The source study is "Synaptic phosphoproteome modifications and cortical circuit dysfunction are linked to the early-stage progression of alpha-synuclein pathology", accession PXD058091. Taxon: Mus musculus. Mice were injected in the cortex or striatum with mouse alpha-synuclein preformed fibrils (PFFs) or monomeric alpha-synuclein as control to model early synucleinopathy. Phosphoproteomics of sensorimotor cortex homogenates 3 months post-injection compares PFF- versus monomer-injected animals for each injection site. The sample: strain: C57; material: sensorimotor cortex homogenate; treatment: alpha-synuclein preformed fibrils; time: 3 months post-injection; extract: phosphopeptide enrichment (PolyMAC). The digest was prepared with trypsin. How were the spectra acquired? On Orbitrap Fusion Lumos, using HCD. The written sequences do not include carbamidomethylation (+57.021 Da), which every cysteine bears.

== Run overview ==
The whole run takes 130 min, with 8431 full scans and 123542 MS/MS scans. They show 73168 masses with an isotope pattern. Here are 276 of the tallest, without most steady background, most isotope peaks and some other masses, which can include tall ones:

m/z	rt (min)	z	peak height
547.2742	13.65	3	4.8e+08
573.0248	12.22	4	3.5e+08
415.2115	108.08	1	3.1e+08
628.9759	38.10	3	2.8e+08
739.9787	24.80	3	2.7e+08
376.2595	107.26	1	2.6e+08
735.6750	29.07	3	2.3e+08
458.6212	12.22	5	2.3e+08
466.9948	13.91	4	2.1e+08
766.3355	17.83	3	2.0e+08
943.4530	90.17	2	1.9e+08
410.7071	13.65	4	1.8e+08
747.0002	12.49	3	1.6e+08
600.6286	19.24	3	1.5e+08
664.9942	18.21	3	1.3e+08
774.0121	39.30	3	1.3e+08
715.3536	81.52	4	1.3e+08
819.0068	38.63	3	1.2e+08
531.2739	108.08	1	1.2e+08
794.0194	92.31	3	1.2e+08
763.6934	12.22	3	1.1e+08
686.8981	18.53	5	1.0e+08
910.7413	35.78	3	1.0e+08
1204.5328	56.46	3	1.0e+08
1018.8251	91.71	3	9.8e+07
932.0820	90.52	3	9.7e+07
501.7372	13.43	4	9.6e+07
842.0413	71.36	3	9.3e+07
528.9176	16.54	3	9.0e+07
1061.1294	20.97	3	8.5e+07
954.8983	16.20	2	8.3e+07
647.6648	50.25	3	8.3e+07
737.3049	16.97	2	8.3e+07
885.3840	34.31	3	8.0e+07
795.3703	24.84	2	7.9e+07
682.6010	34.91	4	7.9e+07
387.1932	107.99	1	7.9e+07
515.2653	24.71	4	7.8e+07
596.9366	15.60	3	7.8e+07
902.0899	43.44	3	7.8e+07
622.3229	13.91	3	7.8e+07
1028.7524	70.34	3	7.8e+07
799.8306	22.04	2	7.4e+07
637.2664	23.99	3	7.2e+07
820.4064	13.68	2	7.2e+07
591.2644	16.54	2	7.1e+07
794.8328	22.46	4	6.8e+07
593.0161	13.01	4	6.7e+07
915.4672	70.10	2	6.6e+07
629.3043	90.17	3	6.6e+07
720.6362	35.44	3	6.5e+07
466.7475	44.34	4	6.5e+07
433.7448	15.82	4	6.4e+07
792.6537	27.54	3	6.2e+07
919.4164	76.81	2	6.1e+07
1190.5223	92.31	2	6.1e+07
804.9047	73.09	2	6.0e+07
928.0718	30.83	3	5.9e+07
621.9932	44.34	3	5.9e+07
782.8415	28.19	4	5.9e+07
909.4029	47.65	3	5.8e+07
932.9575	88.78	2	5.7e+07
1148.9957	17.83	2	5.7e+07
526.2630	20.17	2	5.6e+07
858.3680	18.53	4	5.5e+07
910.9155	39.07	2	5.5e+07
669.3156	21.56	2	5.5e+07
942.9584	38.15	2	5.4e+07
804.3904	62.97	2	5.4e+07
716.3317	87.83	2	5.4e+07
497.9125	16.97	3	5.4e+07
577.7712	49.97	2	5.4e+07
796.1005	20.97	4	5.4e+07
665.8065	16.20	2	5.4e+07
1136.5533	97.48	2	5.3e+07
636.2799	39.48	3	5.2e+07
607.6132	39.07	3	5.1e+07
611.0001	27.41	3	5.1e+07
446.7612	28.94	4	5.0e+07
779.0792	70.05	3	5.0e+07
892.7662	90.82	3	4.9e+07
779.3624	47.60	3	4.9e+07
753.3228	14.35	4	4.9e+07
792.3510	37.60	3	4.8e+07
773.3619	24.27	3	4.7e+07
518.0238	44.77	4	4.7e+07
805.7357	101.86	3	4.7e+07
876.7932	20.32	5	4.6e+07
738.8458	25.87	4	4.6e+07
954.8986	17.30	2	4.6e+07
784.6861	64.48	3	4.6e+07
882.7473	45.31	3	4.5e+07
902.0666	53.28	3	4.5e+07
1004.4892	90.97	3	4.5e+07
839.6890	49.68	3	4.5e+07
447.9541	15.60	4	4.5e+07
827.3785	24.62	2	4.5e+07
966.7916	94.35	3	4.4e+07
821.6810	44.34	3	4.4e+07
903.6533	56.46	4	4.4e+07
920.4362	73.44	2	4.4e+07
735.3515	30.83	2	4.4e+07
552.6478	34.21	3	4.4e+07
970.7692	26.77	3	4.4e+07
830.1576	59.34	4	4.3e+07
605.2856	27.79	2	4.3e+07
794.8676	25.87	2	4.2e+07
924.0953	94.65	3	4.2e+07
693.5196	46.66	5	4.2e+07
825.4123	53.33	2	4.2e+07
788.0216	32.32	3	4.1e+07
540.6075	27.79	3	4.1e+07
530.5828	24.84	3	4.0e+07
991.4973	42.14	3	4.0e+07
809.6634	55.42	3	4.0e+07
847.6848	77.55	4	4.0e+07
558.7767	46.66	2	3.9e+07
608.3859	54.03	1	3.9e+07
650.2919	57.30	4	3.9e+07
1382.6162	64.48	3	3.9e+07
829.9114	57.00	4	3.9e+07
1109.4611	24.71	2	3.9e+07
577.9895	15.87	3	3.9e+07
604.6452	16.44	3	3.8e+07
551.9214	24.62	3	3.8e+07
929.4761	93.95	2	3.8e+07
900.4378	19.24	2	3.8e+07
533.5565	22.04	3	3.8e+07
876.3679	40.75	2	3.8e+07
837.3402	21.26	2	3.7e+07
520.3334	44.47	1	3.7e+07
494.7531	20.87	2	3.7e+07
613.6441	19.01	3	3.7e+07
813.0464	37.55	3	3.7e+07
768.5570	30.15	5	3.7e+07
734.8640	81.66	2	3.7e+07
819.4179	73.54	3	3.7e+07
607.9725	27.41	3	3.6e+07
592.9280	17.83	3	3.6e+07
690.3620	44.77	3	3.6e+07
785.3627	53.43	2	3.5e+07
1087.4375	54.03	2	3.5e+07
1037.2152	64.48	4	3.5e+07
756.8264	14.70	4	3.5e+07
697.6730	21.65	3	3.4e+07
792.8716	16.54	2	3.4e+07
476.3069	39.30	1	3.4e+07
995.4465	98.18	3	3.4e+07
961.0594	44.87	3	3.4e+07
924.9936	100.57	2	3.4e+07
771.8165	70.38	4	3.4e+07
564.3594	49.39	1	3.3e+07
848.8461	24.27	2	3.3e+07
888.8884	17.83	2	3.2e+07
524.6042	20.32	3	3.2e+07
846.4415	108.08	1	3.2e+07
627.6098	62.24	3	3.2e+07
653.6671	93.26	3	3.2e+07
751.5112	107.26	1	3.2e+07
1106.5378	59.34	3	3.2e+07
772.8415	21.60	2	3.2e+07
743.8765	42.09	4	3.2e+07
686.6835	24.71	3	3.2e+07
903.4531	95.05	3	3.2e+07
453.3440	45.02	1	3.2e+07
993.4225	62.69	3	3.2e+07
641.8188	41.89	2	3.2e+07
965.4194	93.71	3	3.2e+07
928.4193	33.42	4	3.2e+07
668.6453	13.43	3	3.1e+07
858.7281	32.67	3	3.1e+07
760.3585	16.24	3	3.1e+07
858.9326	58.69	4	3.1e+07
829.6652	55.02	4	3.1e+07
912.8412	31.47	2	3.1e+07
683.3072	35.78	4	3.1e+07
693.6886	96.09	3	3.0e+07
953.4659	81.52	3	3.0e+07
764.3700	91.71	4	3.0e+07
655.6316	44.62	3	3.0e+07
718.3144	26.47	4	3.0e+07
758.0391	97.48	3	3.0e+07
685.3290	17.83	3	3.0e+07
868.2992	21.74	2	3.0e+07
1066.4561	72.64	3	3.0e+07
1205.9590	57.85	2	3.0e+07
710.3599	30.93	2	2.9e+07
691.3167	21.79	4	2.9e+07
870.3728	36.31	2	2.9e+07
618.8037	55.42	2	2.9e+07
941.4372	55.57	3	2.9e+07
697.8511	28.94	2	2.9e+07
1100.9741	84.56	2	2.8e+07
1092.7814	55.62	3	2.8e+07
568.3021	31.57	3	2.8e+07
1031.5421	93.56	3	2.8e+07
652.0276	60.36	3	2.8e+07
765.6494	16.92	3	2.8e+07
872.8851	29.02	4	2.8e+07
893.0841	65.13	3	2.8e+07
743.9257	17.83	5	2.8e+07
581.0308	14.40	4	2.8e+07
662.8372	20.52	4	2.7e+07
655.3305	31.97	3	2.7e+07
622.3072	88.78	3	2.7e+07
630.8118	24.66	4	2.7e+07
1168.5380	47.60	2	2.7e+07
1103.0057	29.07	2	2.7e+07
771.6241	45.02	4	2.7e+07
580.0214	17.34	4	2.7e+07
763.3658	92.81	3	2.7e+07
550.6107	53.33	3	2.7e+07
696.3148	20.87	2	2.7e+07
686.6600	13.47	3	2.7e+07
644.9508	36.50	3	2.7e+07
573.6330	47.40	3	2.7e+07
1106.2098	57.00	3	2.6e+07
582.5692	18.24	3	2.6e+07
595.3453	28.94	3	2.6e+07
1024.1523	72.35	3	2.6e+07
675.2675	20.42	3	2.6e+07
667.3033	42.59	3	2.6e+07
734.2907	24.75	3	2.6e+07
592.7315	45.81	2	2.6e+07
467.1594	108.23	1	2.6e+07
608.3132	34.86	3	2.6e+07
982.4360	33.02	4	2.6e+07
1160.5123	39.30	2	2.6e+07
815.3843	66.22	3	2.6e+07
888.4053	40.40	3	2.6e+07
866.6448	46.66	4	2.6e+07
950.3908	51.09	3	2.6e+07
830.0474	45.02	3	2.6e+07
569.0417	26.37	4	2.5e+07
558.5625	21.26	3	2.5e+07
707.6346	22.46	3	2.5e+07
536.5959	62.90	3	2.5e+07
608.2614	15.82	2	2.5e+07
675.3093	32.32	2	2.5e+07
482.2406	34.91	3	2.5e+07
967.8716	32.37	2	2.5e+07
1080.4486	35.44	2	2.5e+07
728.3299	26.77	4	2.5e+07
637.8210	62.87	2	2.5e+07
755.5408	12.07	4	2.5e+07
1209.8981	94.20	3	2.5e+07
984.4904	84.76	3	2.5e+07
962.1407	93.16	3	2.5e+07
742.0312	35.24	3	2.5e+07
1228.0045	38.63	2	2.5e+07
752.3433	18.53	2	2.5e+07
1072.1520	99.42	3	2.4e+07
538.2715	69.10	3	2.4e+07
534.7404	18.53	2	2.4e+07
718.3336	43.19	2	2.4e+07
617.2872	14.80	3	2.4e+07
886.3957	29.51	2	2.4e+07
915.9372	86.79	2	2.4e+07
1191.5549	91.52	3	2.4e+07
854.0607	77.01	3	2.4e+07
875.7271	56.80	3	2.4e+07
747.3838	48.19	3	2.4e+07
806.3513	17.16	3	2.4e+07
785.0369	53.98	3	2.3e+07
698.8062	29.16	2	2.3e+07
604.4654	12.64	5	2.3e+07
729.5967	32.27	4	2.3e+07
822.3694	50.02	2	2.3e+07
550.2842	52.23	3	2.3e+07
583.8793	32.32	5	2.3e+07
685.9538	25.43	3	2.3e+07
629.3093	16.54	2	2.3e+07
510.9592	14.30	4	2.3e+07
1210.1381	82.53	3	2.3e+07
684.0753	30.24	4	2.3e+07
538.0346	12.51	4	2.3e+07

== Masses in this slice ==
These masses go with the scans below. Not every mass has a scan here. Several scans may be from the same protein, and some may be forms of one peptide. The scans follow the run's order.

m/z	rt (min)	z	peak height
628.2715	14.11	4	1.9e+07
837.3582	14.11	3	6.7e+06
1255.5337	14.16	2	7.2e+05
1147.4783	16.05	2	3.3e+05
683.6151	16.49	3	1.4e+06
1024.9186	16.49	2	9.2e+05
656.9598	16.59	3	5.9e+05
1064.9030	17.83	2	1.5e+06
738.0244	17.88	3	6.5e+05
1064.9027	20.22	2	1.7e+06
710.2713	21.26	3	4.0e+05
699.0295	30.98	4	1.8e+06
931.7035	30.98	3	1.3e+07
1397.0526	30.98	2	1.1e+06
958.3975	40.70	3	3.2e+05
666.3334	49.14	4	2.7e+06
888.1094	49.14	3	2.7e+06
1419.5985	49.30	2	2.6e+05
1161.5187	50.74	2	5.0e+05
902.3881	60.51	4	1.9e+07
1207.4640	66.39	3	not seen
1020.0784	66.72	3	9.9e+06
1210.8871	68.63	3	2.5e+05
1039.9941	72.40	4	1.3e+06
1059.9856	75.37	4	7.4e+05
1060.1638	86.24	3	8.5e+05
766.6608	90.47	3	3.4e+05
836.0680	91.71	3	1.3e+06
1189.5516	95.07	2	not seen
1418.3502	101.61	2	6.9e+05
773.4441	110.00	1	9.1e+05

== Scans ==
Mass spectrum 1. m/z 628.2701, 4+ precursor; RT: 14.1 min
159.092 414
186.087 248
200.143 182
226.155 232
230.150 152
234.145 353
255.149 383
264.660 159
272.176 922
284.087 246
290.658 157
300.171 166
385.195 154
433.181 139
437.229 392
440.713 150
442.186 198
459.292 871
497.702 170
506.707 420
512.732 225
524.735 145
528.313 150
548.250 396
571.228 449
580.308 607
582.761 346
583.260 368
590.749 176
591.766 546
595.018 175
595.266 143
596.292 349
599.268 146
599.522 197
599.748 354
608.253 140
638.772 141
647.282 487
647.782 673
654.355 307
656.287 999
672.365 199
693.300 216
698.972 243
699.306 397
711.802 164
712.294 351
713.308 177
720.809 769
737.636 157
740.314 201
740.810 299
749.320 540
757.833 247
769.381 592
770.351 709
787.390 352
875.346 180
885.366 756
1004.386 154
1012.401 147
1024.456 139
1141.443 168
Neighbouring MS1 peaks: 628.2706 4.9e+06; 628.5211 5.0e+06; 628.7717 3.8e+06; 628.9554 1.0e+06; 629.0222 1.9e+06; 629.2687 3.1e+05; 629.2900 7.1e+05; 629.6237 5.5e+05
Ion assignments: 159.092 is imm. W, 186.087 is int GQ, 226.155 is int PK, 230.150 is y4^2, 234.145 is y2, 264.660 is y5-98^2, 272.176 is a2, 300.171 is b2, 437.229 is b3, 459.292 is y4, 512.732 is b9^2, 528.313 is y5-98, 548.250 is b10^2, 582.761 is b11-18^2, 583.260 is b11-17^2, 591.766 is b11^2, 647.282 is b12-18^2, 647.782 is b12-18^2 isotope, 656.287 is b12^2, 672.365 is y7-98, 711.802 is b13-18^2, 712.294 is b13-17^2, 720.809 is b13^2, 737.636 is y21^3, 740.314 is b14-18^2, 740.810 is b14-17^2, 749.320 is b14^2, 787.390 is y8-98, 885.366 is y8, 1024.456 is b9
Possible peptides:
#1 WLHSGRGDDASEEGQN[Deamidated]GSS[Phospho]PKSK - 0.90
Protein: Alpha-adducin (Add1, Q9QYC0)

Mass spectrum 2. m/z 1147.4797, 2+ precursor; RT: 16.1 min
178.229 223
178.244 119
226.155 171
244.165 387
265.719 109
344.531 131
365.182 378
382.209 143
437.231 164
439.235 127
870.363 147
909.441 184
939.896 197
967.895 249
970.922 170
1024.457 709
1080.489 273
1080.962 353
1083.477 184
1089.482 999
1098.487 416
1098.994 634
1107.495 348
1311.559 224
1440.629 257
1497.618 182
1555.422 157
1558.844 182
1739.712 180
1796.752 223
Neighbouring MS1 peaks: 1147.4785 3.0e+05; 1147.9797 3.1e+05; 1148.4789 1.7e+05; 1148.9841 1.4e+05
Ion assignments: 226.155 is y2-18, 244.165 is y2, 437.231 is b3, 870.363 is b16^2, 909.441 is b8, 1024.457 is b9, 1098.487 is precursor-98^2, 1098.994 is precursor-98^2 isotope, 1311.559 is b12, 1440.629 is b13, 1497.618 is b14, 1739.712 is b16, 1796.752 is b17
Possible peptides:
#1 WLHSGRGDDASEEGQNGSS[Phospho]PK - 0.85
Protein: Alpha-adducin (Add1, Q9QYC0)

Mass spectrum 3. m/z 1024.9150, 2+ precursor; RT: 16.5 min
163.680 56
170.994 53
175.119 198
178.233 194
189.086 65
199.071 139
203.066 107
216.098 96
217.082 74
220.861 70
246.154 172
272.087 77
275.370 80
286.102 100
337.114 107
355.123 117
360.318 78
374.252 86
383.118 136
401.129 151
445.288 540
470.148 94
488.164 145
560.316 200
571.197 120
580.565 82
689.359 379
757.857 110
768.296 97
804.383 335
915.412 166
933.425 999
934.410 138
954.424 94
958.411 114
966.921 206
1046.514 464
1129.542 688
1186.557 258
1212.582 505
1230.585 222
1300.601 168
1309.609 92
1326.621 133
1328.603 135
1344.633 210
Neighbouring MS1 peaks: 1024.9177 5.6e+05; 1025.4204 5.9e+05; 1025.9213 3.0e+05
Ion assignments: 175.119 is y1, 189.086 is a2, 199.071 is b2-18, 203.066 is int SD, 216.098 is int TN, 217.082 is b2, 246.154 is y2, 286.102 is b3-18, 374.252 is y3, 401.129 is b4-18, 445.288 is y4, 488.164 is b5-18, 560.316 is y5, 689.359 is y6, 804.383 is y7, 915.412 is y8-18, 933.425 is y8, 1046.514 is y9, 1129.542 is y10-98, 1344.633 is y12-98
Possible peptides:
#1 ESSDSTNTT[Phospho]IEDEDAKAR - 0.85
#2 ESSDSTNT[Phospho]TIEDEDAKAR - 0.10
Protein: Calcium/calmodulin-dependent protein kinase type II subunit beta (Camk2b, P28652)

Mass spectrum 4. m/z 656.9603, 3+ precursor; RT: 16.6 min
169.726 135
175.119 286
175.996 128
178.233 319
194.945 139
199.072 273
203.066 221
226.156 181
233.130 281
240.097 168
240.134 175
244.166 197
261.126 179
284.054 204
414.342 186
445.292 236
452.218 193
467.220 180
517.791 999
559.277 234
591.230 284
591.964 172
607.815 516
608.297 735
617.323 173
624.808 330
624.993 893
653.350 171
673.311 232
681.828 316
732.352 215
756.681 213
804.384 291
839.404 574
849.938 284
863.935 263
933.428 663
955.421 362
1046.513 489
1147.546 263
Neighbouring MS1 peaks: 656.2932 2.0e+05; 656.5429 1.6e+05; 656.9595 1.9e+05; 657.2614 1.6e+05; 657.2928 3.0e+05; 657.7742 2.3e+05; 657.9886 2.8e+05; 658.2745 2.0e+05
Against scan 3, this peptide measures about 79.96 Da lighter. Shared peaks include scan 3's y1, y4, y7, y8 and y9.
Ion assignments: 175.119 is y1, 199.072 is b2-18, 445.292 is y4, 467.220 is y8^2, 624.808 is y11^2, 673.311 is y12-17^2, 681.828 is y12^2, 732.352 is y13^2, 804.384 is y7, 933.428 is y8, 1046.513 is y9
Possible peptides:
#1 ESSDSTNTTIEDEDAKAR - 0.99
Protein: Calcium/calmodulin-dependent protein kinase type II subunit beta (Camk2b, P28652)

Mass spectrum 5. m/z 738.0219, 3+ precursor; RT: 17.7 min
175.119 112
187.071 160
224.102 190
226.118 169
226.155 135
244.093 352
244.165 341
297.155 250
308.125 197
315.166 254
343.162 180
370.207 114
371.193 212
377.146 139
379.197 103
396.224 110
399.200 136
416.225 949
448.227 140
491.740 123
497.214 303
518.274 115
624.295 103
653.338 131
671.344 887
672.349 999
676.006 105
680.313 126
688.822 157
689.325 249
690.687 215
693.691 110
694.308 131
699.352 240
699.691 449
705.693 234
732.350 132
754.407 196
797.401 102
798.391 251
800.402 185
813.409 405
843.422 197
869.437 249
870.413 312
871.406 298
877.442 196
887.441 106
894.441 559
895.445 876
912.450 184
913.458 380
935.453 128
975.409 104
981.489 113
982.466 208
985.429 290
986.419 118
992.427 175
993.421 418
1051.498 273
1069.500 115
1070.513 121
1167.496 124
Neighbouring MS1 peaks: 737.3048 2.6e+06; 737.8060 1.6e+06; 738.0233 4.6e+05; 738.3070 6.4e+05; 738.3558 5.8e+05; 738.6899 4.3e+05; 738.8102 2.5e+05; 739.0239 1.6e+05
Ion assignments: no ion series assigned
Possible peptides: unknown

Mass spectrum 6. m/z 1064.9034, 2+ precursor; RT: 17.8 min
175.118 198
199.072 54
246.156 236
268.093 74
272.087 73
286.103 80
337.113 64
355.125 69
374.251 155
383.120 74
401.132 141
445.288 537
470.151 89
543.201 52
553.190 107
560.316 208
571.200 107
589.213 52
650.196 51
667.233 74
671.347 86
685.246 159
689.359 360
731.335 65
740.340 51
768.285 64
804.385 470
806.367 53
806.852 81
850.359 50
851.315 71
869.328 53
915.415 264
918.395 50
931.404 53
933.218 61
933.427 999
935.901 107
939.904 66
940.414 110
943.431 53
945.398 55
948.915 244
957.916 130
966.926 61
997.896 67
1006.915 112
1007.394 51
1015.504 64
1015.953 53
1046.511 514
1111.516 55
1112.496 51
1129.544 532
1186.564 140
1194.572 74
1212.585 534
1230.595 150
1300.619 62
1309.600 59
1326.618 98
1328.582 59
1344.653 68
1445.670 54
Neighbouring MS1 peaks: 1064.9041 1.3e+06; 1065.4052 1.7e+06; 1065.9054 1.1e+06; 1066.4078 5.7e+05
Against scan 3, this peptide measures about 79.98 Da heavier. Recurring here: that scan's y2, y3, y4, y5, y6, y7, y8 and y9.
Ion assignments: 175.118 is y1, 199.072 is b2-18, 246.156 is y2, 286.103 is b3-18, 374.251 is y3, 401.132 is b4-18, 445.288 is y4, 560.316 is y5, 589.213 is b6-98, 671.347 is y6-18, 689.359 is y6, 804.385 is y7, 806.852 is y14-98^2, 915.415 is y8-18, 933.427 is y8, 1046.511 is y9, 1129.544 is y10-98, 1230.595 is y11-98, 1328.582 is y11
Possible peptides:
#1 ESSDS[Phospho]TNTT[Phospho]IEDEDAKAR - 0.55
#2 ESSDST[Phospho]NTT[Phospho]IEDEDAKAR - 0.20
#3 ESS[Phospho]DSTNTT[Phospho]IEDEDAKAR - 0.10
#4 ES[Phospho]SDSTNTT[Phospho]IEDEDAKAR - 0.10
Protein: Calcium/calmodulin-dependent protein kinase type II subunit beta (Camk2b, P28652)

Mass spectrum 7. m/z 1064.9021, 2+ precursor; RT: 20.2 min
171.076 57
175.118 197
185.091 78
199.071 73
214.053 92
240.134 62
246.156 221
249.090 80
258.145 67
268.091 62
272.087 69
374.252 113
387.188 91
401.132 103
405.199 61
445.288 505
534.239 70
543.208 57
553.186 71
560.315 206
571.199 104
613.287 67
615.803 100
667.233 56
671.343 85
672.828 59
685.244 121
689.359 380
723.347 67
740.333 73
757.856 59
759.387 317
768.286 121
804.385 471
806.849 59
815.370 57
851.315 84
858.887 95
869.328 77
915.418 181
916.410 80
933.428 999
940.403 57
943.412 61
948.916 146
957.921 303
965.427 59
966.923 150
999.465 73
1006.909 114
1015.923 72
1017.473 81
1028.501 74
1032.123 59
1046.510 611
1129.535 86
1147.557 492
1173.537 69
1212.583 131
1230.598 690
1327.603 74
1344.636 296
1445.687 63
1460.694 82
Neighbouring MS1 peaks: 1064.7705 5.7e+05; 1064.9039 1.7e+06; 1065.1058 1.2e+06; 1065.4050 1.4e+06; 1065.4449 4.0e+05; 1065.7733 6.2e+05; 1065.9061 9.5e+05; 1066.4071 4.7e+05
Against scan 3, the neutral mass is about 79.97 Da heavier. Shared peaks include that scan's y2, y3, y4, y5, y6, y7, y8 and y9.
Ion assignments: 175.118 is y1, 199.071 is b2-18, 246.156 is y2, 374.252 is y3, 401.132 is b4-18, 445.288 is y4, 560.315 is y5, 615.803 is y11-98^2, 671.343 is y6-18, 672.828 is y12-98^2, 689.359 is y6, 723.347 is y13-98^2, 804.385 is y7, 806.849 is y14-98^2, 915.418 is y8-18, 916.410 is y8-17, 933.428 is y8, 1028.501 is y9-18, 1046.510 is y9, 1147.557 is y10, 1230.598 is y11-98, 1344.636 is y12-98, 1445.687 is y13-98
Possible peptides:
#1 ESSDS[Phospho]TNT[Phospho]TIEDEDAKAR - 0.70
#2 ES[Phospho]SDSTNT[Phospho]TIEDEDAKAR - 0.10
#3 ESS[Phospho]DSTNT[Phospho]TIEDEDAKAR - 0.10
#4 ESSDS[Phospho]TNTT[Phospho]IEDEDAKAR - 0.05
Protein: Calcium/calmodulin-dependent protein kinase type II subunit beta (Camk2b, P28652)

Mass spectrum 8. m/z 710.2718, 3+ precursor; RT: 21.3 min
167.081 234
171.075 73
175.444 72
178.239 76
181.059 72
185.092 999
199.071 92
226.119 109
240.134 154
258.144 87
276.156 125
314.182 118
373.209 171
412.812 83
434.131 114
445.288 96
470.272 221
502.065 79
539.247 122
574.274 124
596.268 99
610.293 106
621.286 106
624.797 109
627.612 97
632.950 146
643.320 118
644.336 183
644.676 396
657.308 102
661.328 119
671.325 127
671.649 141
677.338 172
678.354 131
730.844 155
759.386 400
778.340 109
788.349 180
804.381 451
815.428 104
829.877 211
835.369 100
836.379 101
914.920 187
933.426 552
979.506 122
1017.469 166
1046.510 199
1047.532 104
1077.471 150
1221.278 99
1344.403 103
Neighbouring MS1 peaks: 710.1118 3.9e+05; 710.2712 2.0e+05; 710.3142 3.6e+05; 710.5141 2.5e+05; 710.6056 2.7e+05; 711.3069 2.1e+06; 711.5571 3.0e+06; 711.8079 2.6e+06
Ion assignments: 199.071 is b2-98, 445.288 is y4, 574.274 is y10^2, 804.381 is y7, 933.426 is y8, 1046.510 is y9
Possible peptides:
#1 ES[Phospho]SDS[Phospho]TNTTIEDEDAKAR - 0.20
#2 ES[Phospho]S[Phospho]DSTNTTIEDEDAKAR - 0.15
#3 ESS[Phospho]DS[Phospho]TNTTIEDEDAKAR - 0.15
#4 ES[Phospho]SDST[Phospho]NTTIEDEDAKAR - 0.10
Protein: Calcium/calmodulin-dependent protein kinase type II subunit beta (Camk2b, P28652), if the peptide is right

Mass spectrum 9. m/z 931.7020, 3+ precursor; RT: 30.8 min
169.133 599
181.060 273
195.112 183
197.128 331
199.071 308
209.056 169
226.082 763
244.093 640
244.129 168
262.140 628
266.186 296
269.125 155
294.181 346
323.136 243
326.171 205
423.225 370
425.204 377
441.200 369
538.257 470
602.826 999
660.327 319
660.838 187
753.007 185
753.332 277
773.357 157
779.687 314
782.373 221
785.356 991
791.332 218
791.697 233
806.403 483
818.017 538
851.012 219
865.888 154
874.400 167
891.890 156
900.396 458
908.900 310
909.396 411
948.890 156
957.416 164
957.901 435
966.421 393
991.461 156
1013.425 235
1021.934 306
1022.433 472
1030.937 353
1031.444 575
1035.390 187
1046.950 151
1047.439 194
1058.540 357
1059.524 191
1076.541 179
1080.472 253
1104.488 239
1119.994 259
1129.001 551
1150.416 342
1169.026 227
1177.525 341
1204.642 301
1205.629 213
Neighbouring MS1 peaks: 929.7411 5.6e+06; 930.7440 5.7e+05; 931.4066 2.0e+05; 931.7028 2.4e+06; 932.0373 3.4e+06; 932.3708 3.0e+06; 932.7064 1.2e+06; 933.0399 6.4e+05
Ion assignments: 226.082 is b2-18, 244.093 is b2, 244.129 is y2-18, 262.140 is y2, 269.125 is int NPG, 294.181 is int PPV, 323.136 is b3-18, 326.171 is int PVE, 423.225 is int PPVE, 425.204 is y3, 441.200 is int PVED, 602.826 is y10^2, 782.373 is y13^2, 806.403 is y7, 874.400 is y15-98^2, 957.901 is y16-98^2, 1058.540 is y9-18, 1059.524 is y9-17, 1076.541 is y9, 1204.642 is y10
Possible peptides:
#1 ENPPVEDS[Phospho]S[Phospho]DEDDKRNPGNLYDK - 0.90
Protein: Dolichyl-diphosphooligosaccharide--protein glycosyltransferase subunit STT3B (Stt3b, Q3TDQ1)

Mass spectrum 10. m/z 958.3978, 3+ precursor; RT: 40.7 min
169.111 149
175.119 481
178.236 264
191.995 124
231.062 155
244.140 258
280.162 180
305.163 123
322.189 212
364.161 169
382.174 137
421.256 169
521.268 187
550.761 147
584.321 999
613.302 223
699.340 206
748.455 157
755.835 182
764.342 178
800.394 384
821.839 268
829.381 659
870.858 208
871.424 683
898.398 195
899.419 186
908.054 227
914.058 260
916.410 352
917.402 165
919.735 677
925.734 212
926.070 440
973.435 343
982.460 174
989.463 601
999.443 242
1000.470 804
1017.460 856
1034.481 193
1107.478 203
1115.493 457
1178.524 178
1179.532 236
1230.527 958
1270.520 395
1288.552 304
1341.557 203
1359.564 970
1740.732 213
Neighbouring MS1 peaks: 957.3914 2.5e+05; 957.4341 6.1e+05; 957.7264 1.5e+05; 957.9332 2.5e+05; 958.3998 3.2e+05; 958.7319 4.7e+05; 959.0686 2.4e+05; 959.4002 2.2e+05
Ion assignments: 175.119 is y1, 231.062 is int DD, 244.140 is b2, 305.163 is y2-17, 322.189 is y2, 421.256 is y3, 584.321 is y4, 613.302 is b6, 699.340 is y5, 800.394 is y6, 829.381 is b8, 871.424 is y7, 898.398 is b9-18, 916.410 is b9, 925.734 is precursor-98^3, 926.070 is precursor-98^3 isotope, 982.460 is y8-18, 989.463 is a10, 999.443 is b10-18, 1000.470 is y8, 1017.460 is b10, 1115.493 is y9, 1230.527 is y10, 1288.552 is b13-98, 1341.557 is y11-18, 1359.564 is y11
Possible peptides:
#1 RSPQGSSESTS[Phospho]SDKEDDEATDYVFR - 0.50
#2 RSPQGSSESTSS[Phospho]DKEDDEATDYVFR - 0.45
Protein: Small G protein signaling modulator 1 (Sgsm1, Q8BPQ7)

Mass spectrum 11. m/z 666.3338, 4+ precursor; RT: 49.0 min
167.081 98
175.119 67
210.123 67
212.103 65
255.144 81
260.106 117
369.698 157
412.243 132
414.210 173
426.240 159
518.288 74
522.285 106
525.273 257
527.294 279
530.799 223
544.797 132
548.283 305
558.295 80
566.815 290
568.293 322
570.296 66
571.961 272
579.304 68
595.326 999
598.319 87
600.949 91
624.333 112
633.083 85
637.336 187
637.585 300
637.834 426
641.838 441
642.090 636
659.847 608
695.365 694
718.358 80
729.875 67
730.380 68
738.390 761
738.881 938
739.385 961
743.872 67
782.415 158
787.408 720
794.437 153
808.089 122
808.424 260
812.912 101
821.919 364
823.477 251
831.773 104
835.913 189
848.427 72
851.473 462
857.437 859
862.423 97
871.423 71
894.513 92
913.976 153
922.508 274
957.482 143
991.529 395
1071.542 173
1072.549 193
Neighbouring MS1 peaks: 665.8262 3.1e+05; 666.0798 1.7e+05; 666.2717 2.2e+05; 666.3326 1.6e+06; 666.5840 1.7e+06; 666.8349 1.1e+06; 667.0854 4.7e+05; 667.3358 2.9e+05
Ion assignments: 175.119 is y1, 212.103 is int PN, 255.144 is y2-17, 369.698 is b7^2, 414.210 is b4, 426.240 is b8^2, 518.288 is y10^2, 525.273 is y16^3, 527.294 is b5, 544.797 is b11-98^2, 566.815 is y11^2, 595.326 is y12^2, 641.838 is precursor-98^4, 642.090 is precursor-98^4 isotope, 659.847 is y13^2, 695.365 is y14^2, 729.875 is y15-18^2, 730.380 is y15-18^2 isotope, 738.390 is b7, 738.881 is y15^2, 739.385 is y15^2 isotope, 782.415 is y8, 787.408 is y16^2, 821.919 is y17-98^2, 823.477 is a8, 851.473 is b8, 857.437 is y18-98^2, 894.513 is a9, 913.976 is y19-98^2, 922.508 is b9, 991.529 is b10-98
Possible peptides:
#1 AADRLPNLAS[Phospho]PSAEGPPRPSPGTAPR - 0.99
Protein: Target of Myb1 membrane trafficking protein (Tom1, O88746)

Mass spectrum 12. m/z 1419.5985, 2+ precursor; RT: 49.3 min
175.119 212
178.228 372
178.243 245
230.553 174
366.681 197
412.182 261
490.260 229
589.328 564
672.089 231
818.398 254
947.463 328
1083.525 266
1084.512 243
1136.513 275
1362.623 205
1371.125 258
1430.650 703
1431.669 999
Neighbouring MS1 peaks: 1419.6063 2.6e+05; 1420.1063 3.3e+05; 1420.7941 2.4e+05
Ion assignments: 175.119 is y1, 412.182 is int PDAGA, 490.260 is y4, 589.328 is y5, 818.398 is y7, 1430.650 is y12
Possible peptides:
#1 ADAPDAGAQSDS[Phospho]ELPSYHQNDVSLDR - 0.30
#2 ADAPDAGAQS[Phospho]DSELPSYHQNDVSLDR - 0.30
Protein: Golgi-specific brefeldin A-resistance guanine nucleotide exchange factor 1 (Gbf1, Q6DFZ1), if the peptide is right

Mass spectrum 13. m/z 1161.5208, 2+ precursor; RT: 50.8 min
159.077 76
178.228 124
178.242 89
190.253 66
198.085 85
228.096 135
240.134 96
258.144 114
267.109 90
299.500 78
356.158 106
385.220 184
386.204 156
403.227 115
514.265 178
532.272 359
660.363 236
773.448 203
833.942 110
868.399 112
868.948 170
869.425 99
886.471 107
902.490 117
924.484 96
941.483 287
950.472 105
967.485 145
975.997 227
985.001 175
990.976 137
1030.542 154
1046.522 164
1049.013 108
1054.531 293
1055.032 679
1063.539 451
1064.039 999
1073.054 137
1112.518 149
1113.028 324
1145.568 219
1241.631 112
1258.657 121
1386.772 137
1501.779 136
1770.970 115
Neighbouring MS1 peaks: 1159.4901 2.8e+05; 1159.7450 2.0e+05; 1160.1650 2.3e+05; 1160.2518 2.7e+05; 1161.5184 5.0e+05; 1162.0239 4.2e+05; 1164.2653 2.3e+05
Ion assignments: 159.077 is b2, 228.096 is b3-98, 258.144 is y2-17, 356.158 is b4-98, 385.220 is y3-18, 386.204 is y3-17, 403.227 is y3, 514.265 is y4-18, 532.272 is y4, 660.363 is y5, 773.448 is y6, 902.490 is y7, 1030.542 is y8, 1112.518 is precursor-98^2, 1113.028 is precursor-98^2 isotope, 1145.568 is y9, 1241.631 is y10-17, 1258.657 is y10, 1501.779 is y12
Possible peptides:
#1 SAS[Phospho]QS[Phospho]SLDKLDQELKEQQK - 0.50
#2 SAS[Phospho]QSS[Phospho]LDKLDQELKEQQK - 0.35
#3 SASQS[Phospho]S[Phospho]LDKLDQELKEQQK - 0.15
Protein: C-Jun-amino-terminal kinase-interacting protein 4 (Spag9, Q58A65)

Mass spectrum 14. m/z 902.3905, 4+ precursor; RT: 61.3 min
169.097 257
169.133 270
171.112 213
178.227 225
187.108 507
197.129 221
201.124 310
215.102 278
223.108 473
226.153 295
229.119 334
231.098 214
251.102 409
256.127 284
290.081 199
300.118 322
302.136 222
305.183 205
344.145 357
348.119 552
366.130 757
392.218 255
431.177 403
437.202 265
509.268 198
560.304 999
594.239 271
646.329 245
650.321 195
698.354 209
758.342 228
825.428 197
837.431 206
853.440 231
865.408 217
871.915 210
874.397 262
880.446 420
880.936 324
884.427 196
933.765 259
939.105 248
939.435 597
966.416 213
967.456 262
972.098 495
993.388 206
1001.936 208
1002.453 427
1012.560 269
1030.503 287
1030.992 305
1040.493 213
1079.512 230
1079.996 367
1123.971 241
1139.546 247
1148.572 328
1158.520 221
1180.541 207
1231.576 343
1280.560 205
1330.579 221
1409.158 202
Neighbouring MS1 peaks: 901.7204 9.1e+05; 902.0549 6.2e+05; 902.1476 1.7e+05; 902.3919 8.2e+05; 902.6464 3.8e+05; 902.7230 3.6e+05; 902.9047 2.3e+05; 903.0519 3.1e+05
Ion assignments: 223.108 is a2, 251.102 is b2, 256.127 is int PAS, 302.136 is int SDV, 344.145 is int DVE, 348.119 is b3-18, 366.130 is b3, 431.177 is int SDVE, 509.268 is y4, 594.239 is b5, 646.329 is y5, 1012.560 is y8, 1123.971 is y20-17^2, 1180.541 is y22-98^2, 1280.560 is y24-98^2
Possible peptides:
#1 YSDVEVPASVTGHSFAS[Phospho]DGDSGTCSPLRHSFQK isolated at M+1 - 0.30
#2 YSDVEVPASVTGHS[Phospho]FASDGDSGTCSPLRHSFQK isolated at M+1 - 0.15
#3 YSDVEVPAS[Phospho]VTGHSFASDGDSGTCSPLRHSFQK isolated at M+1 - 0.10
#4 YSDVEVPASVTGHSFASDGDSGTCS[Phospho]PLRHSFQK isolated at M+1 - 0.10
Protein: Alpha-adducin (Add1, Q9QYC0), if the peptide is right

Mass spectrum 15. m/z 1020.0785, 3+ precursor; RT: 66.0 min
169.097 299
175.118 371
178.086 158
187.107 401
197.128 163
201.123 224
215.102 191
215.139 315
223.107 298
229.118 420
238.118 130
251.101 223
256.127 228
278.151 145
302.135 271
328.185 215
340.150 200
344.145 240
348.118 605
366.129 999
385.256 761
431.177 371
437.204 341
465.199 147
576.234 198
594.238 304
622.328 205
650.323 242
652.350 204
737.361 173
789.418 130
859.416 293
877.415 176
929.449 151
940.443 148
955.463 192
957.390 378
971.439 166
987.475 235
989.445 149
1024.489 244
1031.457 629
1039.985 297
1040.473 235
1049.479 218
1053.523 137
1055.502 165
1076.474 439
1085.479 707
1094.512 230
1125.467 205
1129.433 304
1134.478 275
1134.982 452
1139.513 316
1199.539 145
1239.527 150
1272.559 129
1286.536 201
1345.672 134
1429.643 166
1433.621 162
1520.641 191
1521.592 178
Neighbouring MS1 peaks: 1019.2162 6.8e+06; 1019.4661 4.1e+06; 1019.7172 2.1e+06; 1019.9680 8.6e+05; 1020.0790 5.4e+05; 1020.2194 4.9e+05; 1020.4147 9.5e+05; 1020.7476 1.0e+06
Ion assignments: 175.118 is y1, 223.107 is a2, 238.118 is int PAS-18, 251.101 is b2, 256.127 is int PAS, 302.135 is int SDV, 328.185 is int VEV, 344.145 is int DVE, 348.118 is b3-18, 366.129 is b3, 385.256 is y3, 431.177 is int SDVE, 437.204 is a4, 465.199 is b4, 576.234 is b5-18, 594.238 is b5, 859.416 is y8-98, 957.390 is y8, 1031.457 is y10-98, 1129.433 is y10, 1134.478 is y22-98^2, 1134.982 is y22-98^2 isotope, 1429.643 is b14
Possible peptides:
#1 YSDVEVPASVTGHSFAS[Phospho]DGDSGTCS[Phospho]PLR - 0.55
#2 YSDVEVPASVTGHSFAS[Phospho]DGDSGT[Phospho]CSPLR - 0.10
#3 YSDVEVPASVTGHS[Phospho]FASDGDSGTCS[Phospho]PLR - 0.05
Protein: Alpha-adducin (Add1, Q9QYC0), if the peptide is right

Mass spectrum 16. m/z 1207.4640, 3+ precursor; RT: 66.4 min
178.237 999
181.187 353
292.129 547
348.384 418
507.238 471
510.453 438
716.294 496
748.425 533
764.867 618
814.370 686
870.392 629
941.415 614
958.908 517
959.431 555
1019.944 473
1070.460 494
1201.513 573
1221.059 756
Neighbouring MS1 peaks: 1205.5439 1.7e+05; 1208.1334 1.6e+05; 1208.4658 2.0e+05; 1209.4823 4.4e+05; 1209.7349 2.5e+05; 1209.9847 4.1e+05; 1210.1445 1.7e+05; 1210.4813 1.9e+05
Ion assignments: 507.238 is y5, 716.294 is b6-17, 870.392 is y8, 941.415 is y9, 1070.460 is y10, 1201.513 is y11
Possible peptides:
#1 QQYQNALTACHMDSS[Phospho]PQS[Phospho]PDMEAFTDGDSTK - 0.25
#2 QQYQNALT[Phospho]ACHMDSS[Phospho]PQSPDMEAFTDGDSTK - 0.10
#3 QQYQNALTACHMDS[Phospho]S[Phospho]PQSPDMEAFTDGDSTK - 0.10
#4 QQYQNALT[Phospho]ACHMDSSPQS[Phospho]PDMEAFTDGDSTK - 0.05
Protein: Metal transporter CNNM1 (Cnnm1, Q0GA42), if the peptide is right

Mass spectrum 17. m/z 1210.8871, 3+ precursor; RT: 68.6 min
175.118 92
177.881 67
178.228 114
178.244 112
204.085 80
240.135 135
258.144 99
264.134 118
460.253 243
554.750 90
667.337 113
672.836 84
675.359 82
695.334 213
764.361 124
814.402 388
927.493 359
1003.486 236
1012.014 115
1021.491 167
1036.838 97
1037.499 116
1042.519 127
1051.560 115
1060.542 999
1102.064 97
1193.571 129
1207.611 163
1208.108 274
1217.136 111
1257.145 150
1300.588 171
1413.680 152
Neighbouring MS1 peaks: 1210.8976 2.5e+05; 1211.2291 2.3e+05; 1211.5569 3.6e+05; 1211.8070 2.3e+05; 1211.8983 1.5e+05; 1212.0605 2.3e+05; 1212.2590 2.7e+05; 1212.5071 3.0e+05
Ion assignments: 175.118 is y1, 240.135 is b2-18, 258.144 is b2, 460.253 is y4, 764.361 is b7-98, 814.402 is y7, 927.493 is y8, 1012.014 is y18^2, 1021.491 is b10-98, 1042.519 is y9, 1060.542 is y19^2, 1102.064 is y20-98^2, 1207.611 is y22-98^2, 1208.108 is y22-98^2 isotope, 1257.145 is y23-98^2, 1300.588 is y11, 1413.680 is y12
Possible peptides:
#1 EKS[Phospho]PPDQSAVPNT[Phospho]PPSTPVKLEEDLPQEPTSR - 0.80
#2 EKSPPDQS[Phospho]AVPNT[Phospho]PPSTPVKLEEDLPQEPTSR - 0.10
Protein: Alpha-adducin (Add1, Q9QYC0)

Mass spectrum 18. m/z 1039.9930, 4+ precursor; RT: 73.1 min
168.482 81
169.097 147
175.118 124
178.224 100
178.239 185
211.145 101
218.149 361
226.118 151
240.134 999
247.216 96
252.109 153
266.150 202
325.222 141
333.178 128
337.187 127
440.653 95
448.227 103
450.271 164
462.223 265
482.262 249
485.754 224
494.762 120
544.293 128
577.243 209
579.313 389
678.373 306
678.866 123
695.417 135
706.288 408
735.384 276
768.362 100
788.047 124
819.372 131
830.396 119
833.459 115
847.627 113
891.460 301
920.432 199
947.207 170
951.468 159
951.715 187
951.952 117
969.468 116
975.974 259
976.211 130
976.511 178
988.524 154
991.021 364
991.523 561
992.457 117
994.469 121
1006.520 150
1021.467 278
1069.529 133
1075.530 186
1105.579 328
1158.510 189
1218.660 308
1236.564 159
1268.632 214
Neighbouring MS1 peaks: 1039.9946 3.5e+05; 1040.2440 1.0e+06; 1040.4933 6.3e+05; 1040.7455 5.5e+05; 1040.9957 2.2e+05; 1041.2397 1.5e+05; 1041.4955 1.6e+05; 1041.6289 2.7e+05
Ion assignments: 218.149 is y2, 240.134 is b3-98, 266.150 is int PPA, 333.178 is y3, 337.187 is b4-98, 448.227 is int HNPV, 450.271 is int PPAAL, 462.223 is y4, 482.262 is int PAALE, 577.243 is y5, 579.313 is int PPAALE, 706.288 is y6, 819.372 is y7, 920.432 is y8, 1021.467 is y9, 1236.564 is y11
Possible peptides:
#1 GS[Phospho]LPPAALEPQTTVIHNPVDGIKESSDSTNTTIEDEDAK - 0.60
#2 GSLPPAALEPQTTVIHNPVDGIKESS[Phospho]DSTNTTIEDEDAK - 0.05
#3 GSLPPAALEPQTTVIHNPVDGIKES[Phospho]SDSTNTTIEDEDAK - 0.05
Protein: Calcium/calmodulin-dependent protein kinase type II subunit beta (Camk2b, P28652), if the peptide is right

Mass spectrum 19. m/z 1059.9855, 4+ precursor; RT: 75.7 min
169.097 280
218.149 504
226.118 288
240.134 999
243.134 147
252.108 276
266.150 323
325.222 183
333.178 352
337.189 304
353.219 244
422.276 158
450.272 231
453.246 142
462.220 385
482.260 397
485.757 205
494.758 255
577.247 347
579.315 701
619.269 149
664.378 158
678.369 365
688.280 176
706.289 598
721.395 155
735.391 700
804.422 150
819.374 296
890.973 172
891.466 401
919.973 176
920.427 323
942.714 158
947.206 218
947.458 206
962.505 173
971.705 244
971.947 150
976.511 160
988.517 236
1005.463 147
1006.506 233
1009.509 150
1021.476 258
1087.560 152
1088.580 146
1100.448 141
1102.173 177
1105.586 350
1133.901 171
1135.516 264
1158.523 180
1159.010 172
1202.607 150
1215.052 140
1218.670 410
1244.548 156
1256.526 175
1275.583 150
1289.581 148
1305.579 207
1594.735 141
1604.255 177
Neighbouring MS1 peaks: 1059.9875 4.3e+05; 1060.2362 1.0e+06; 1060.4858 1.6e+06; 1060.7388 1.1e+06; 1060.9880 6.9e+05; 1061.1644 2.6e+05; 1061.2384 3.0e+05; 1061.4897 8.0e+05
Ion assignments: 218.149 is y2, 240.134 is b3-98, 266.150 is int PPA, 333.178 is y3, 337.189 is b4-98, 353.219 is int PAAL, 450.272 is int PPAAL, 462.220 is y4, 482.260 is int PAALE, 577.247 is y5, 579.315 is int PPAALE, 688.280 is y6-18, 706.289 is y6, 819.374 is y7, 920.427 is y8, 1021.476 is y9, 1135.516 is y10, 1305.579 is y12-98
Possible peptides:
#1 GS[Phospho]LPPAALEPQTTVIHNPVDGIKESSDS[Phospho]TNTTIEDEDAK - 0.20
#2 GS[Phospho]LPPAALEPQTTVIHNPVDGIKES[Phospho]SDSTNTTIEDEDAK - 0.15
#3 GS[Phospho]LPPAALEPQTTVIHNPVDGIKESS[Phospho]DSTNTTIEDEDAK - 0.10
#4 GS[Phospho]LPPAALEPQTTVIHNPVDGIKESSDST[Phospho]NTTIEDEDAK - 0.10
Protein: Calcium/calmodulin-dependent protein kinase type II subunit beta (Camk2b, P28652), if the peptide is right

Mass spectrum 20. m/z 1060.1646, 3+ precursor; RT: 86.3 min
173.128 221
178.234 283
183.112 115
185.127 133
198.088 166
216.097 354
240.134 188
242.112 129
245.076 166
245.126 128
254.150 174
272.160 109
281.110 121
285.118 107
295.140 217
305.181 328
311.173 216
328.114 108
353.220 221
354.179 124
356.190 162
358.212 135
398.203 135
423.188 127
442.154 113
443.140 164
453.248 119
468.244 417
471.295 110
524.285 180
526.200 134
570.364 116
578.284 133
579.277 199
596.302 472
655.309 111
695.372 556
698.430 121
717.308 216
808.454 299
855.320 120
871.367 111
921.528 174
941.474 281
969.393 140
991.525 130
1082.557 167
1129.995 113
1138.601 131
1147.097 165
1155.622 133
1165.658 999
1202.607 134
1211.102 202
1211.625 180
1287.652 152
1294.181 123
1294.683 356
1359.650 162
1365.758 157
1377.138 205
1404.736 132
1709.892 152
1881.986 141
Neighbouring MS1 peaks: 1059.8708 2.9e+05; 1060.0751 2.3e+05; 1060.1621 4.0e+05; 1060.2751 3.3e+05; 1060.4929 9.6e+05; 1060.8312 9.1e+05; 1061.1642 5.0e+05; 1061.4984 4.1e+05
Ion assignments: 173.128 is a2, 183.112 is b2-18, 198.088 is int SQ-18, 216.097 is int SQ, 245.076 is int ED, 245.126 is int PF, 305.181 is y3, 311.173 is b3-18, 358.212 is int PFL, 398.203 is b4-18, 468.244 is y4, 471.295 is int PFLL, 570.364 is int PFLLV, 578.284 is y5-18, 579.277 is y5-17, 596.302 is y5, 695.372 is y6, 808.454 is y7, 921.528 is y8, 941.474 is y17^2, 1165.658 is y10, 1211.102 is y22-98^2, 1294.683 is y11, 1709.892 is y15, 1881.986 is y17
Possible peptides:
#1 ISQSEDEES[Phospho]IVGDGETKEPFLLVQYSAK - 0.50
#2 IS[Phospho]QSEDEESIVGDGETKEPFLLVQYSAK - 0.25
#3 ISQS[Phospho]EDEESIVGDGETKEPFLLVQYSAK - 0.10
Protein: Stannin (Snn, P61807)

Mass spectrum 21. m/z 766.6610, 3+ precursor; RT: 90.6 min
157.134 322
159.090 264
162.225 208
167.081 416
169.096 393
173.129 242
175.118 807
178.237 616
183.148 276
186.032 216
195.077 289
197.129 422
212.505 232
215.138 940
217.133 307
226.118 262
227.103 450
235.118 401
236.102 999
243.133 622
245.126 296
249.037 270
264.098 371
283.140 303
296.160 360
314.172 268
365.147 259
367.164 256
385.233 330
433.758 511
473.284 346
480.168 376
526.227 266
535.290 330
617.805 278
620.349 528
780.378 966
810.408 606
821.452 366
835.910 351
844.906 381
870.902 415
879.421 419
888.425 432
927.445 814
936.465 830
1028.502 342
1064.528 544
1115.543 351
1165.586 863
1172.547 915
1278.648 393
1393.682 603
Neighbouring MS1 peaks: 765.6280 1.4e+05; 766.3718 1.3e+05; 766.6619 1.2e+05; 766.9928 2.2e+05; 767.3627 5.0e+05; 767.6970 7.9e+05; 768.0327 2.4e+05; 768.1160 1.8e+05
Ion assignments: 175.118 is y1, 473.284 is y4, 620.349 is y5, 780.378 is y6, 927.445 is y7, 1028.502 is y8, 1172.547 is y10
Possible peptides:
#1 SSS[Phospho]PNNTNPFGSTFCFGLQR - 0.45
#2 S[Phospho]SSPNNTNPFGSTFCFGLQR - 0.15
#3 SS[Phospho]SPNNTNPFGSTFCFGLQR - 0.15
#4 SSSPNNT[Phospho]NPFGSTFCFGLQR - 0.15
Protein: Phagosome assembly factor 1 (Phaf1, Q922R1)

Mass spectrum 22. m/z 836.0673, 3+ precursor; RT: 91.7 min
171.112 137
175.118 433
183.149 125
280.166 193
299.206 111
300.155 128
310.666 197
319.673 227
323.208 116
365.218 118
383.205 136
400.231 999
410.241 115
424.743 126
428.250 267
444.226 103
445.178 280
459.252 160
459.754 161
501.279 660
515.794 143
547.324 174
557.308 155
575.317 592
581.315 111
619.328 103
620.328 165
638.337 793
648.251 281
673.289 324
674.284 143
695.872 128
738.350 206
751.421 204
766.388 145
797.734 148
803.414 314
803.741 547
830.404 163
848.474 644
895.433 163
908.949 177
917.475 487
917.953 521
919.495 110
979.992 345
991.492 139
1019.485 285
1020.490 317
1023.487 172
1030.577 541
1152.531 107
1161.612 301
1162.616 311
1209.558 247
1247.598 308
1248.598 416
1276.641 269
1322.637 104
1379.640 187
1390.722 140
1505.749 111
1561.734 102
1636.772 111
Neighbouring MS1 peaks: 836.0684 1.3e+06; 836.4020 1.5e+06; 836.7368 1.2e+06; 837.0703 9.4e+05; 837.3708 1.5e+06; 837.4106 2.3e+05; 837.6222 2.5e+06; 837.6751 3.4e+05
Ion assignments: 171.112 is int GL, 175.118 is y1, 299.206 is b3, 300.155 is int GLE, 310.666 is y5-18^2, 319.673 is y5^2, 383.205 is y3-17, 400.231 is y3, 410.241 is b4-18, 424.743 is y7^2, 428.250 is b4, 445.178 is int PMTD, 459.252 is y8-98^2, 459.754 is y8-98^2 isotope, 501.279 is y4, 515.794 is y9-98^2, 547.324 is a5, 557.308 is b5-18, 575.317 is b5, 581.315 is y10-98^2, 620.328 is y5-18, 638.337 is y5, 673.289 is int PMTDLD, 751.421 is y6, 803.414 is b7, 848.474 is y7, 991.492 is a9, 1019.485 is b9, 1020.490 is b9 isotope, 1030.577 is y9-98, 1152.531 is y19-17^2, 1161.612 is y10-98, 1162.616 is y10-98 isotope, 1247.598 is b11, 1248.598 is b11 isotope, 1276.641 is y11-98
Possible peptides:
#1 KGLEFPMTDLDMLS[Phospho]PIHTPQR - 0.99
Protein: Target of Myb1 membrane trafficking protein (Tom1, O88746)

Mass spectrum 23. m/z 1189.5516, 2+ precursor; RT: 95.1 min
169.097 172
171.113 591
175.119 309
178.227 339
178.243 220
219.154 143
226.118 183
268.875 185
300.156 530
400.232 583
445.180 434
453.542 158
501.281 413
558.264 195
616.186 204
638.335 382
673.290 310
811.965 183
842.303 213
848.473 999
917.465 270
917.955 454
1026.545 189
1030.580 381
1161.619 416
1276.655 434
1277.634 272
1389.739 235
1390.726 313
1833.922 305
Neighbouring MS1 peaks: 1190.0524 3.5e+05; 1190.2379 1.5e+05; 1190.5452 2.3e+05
Compared with scan 22, the neutral mass is about 128.09 Da lighter. The peaks in common include that scan's y1, y3, y4, y5 and y7. Moved by the same mass: that scan's b3 to 171.113 (b2 here), b4 to 300.156 (b3 here).
Ion assignments: 171.113 is b2, 175.119 is y1, 226.118 is int PQ, 300.156 is b3, 400.232 is y3, 501.281 is y4, 638.335 is y5, 673.290 is int PMTDLD, 848.473 is y7, 917.465 is y16-98^2, 1030.580 is y9-98, 1161.619 is y10-98, 1276.655 is y11-98, 1389.739 is y12-98, 1833.922 is y16-98
Possible peptides:
#1 GLEFPMTDLDMLS[Phospho]PIHTPQR - 0.99
Protein: Target of Myb1 membrane trafficking protein (Tom1, O88746)

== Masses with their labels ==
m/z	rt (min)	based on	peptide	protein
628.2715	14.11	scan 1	WLHSGRGDDASEEGQN[Deamidated]GSS[Phospho]PKSK	Add1
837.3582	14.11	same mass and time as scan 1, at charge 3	WLHSGRGDDASEEGQN[Deamidated]GSS[Phospho]PKSK	Add1
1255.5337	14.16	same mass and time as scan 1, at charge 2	WLHSGRGDDASEEGQN[Deamidated]GSS[Phospho]PKSK	Add1
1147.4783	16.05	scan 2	WLHSGRGDDASEEGQNGSS[Phospho]PK	Add1
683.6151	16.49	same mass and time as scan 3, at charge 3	ESSDSTNTT[Phospho]IEDEDAKAR (site uncertain)	Camk2b
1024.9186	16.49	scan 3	ESSDSTNTT[Phospho]IEDEDAKAR (site uncertain)	Camk2b
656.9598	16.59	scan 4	ESSDSTNTTIEDEDAKAR	Camk2b
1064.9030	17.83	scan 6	ESSDS[Phospho]TNTT[Phospho]IEDEDAKAR (site uncertain)	Camk2b
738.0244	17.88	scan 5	no label	-
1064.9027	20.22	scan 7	ESSDS[Phospho]TNT[Phospho]TIEDEDAKAR (site uncertain)	Camk2b
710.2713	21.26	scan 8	ES[Phospho]SDS[Phospho]TNTTIEDEDAKAR (only a guess)	Camk2b, if the peptide is right
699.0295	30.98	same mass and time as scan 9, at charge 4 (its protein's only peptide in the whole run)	ENPPVEDS[Phospho]S[Phospho]DEDDKRNPGNLYDK	Stt3b (rests on one peptide)
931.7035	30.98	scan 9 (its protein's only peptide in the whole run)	ENPPVEDS[Phospho]S[Phospho]DEDDKRNPGNLYDK	Stt3b (rests on one peptide)
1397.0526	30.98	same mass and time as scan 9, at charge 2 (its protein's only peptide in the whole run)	ENPPVEDS[Phospho]S[Phospho]DEDDKRNPGNLYDK	Stt3b (rests on one peptide)
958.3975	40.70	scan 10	RSPQGSSESTS[Phospho]SDKEDDEATDYVFR (site uncertain)	Sgsm1
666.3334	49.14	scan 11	AADRLPNLAS[Phospho]PSAEGPPRPSPGTAPR	Tom1
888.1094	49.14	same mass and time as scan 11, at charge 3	AADRLPNLAS[Phospho]PSAEGPPRPSPGTAPR	Tom1
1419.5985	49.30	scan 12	ADAPDAGAQSDS[Phospho]ELPSYHQNDVSLDR (only a guess)	Gbf1, if the peptide is right
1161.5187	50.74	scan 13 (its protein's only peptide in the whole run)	SAS[Phospho]QS[Phospho]SLDKLDQELKEQQK (site uncertain)	Spag9 (rests on one peptide)
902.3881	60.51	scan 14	YSDVEVPASVTGHSFAS[Phospho]DGDSGTCSPLRHSFQK isolated at M+1 (only a guess)	Add1, if the peptide is right
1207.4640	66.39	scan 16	QQYQNALTACHMDSS[Phospho]PQS[Phospho]PDMEAFTDGDSTK (only a guess)	Cnnm1, if the peptide is right
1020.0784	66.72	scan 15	YSDVEVPASVTGHSFAS[Phospho]DGDSGTCS[Phospho]PLR (uncertain)	Add1, if the peptide is right
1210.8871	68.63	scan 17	EKS[Phospho]PPDQSAVPNT[Phospho]PPSTPVKLEEDLPQEPTSR (site uncertain)	Add1
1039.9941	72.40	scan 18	GS[Phospho]LPPAALEPQTTVIHNPVDGIKESSDSTNTTIEDEDAK (uncertain)	Camk2b, if the peptide is right
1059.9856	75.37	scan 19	GS[Phospho]LPPAALEPQTTVIHNPVDGIKESSDS[Phospho]TNTTIEDEDAK (only a guess)	Camk2b, if the peptide is right
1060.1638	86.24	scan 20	ISQSEDEES[Phospho]IVGDGETKEPFLLVQYSAK (site uncertain)	Snn
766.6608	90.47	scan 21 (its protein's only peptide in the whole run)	SSS[Phospho]PNNTNPFGSTFCFGLQR (site uncertain)	Phaf1 (rests on one peptide)
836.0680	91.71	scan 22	KGLEFPMTDLDMLS[Phospho]PIHTPQR	Tom1
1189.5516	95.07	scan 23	GLEFPMTDLDMLS[Phospho]PIHTPQR	Tom1
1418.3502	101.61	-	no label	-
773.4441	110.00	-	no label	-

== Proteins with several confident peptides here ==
- Scans 1, 2 and 17: 3 peptides of Alpha-adducin (Add1, Q9QYC0). These scans cover residues 447-469 and 598-629 of its 735 residues. Scans 14 and 15 may belong here too.
- Scans 11, 22 and 23: 3 peptides of Target of Myb1 membrane trafficking protein (Tom1, O88746). These scans cover residues 147-167 and 453-478 of its 492 residues.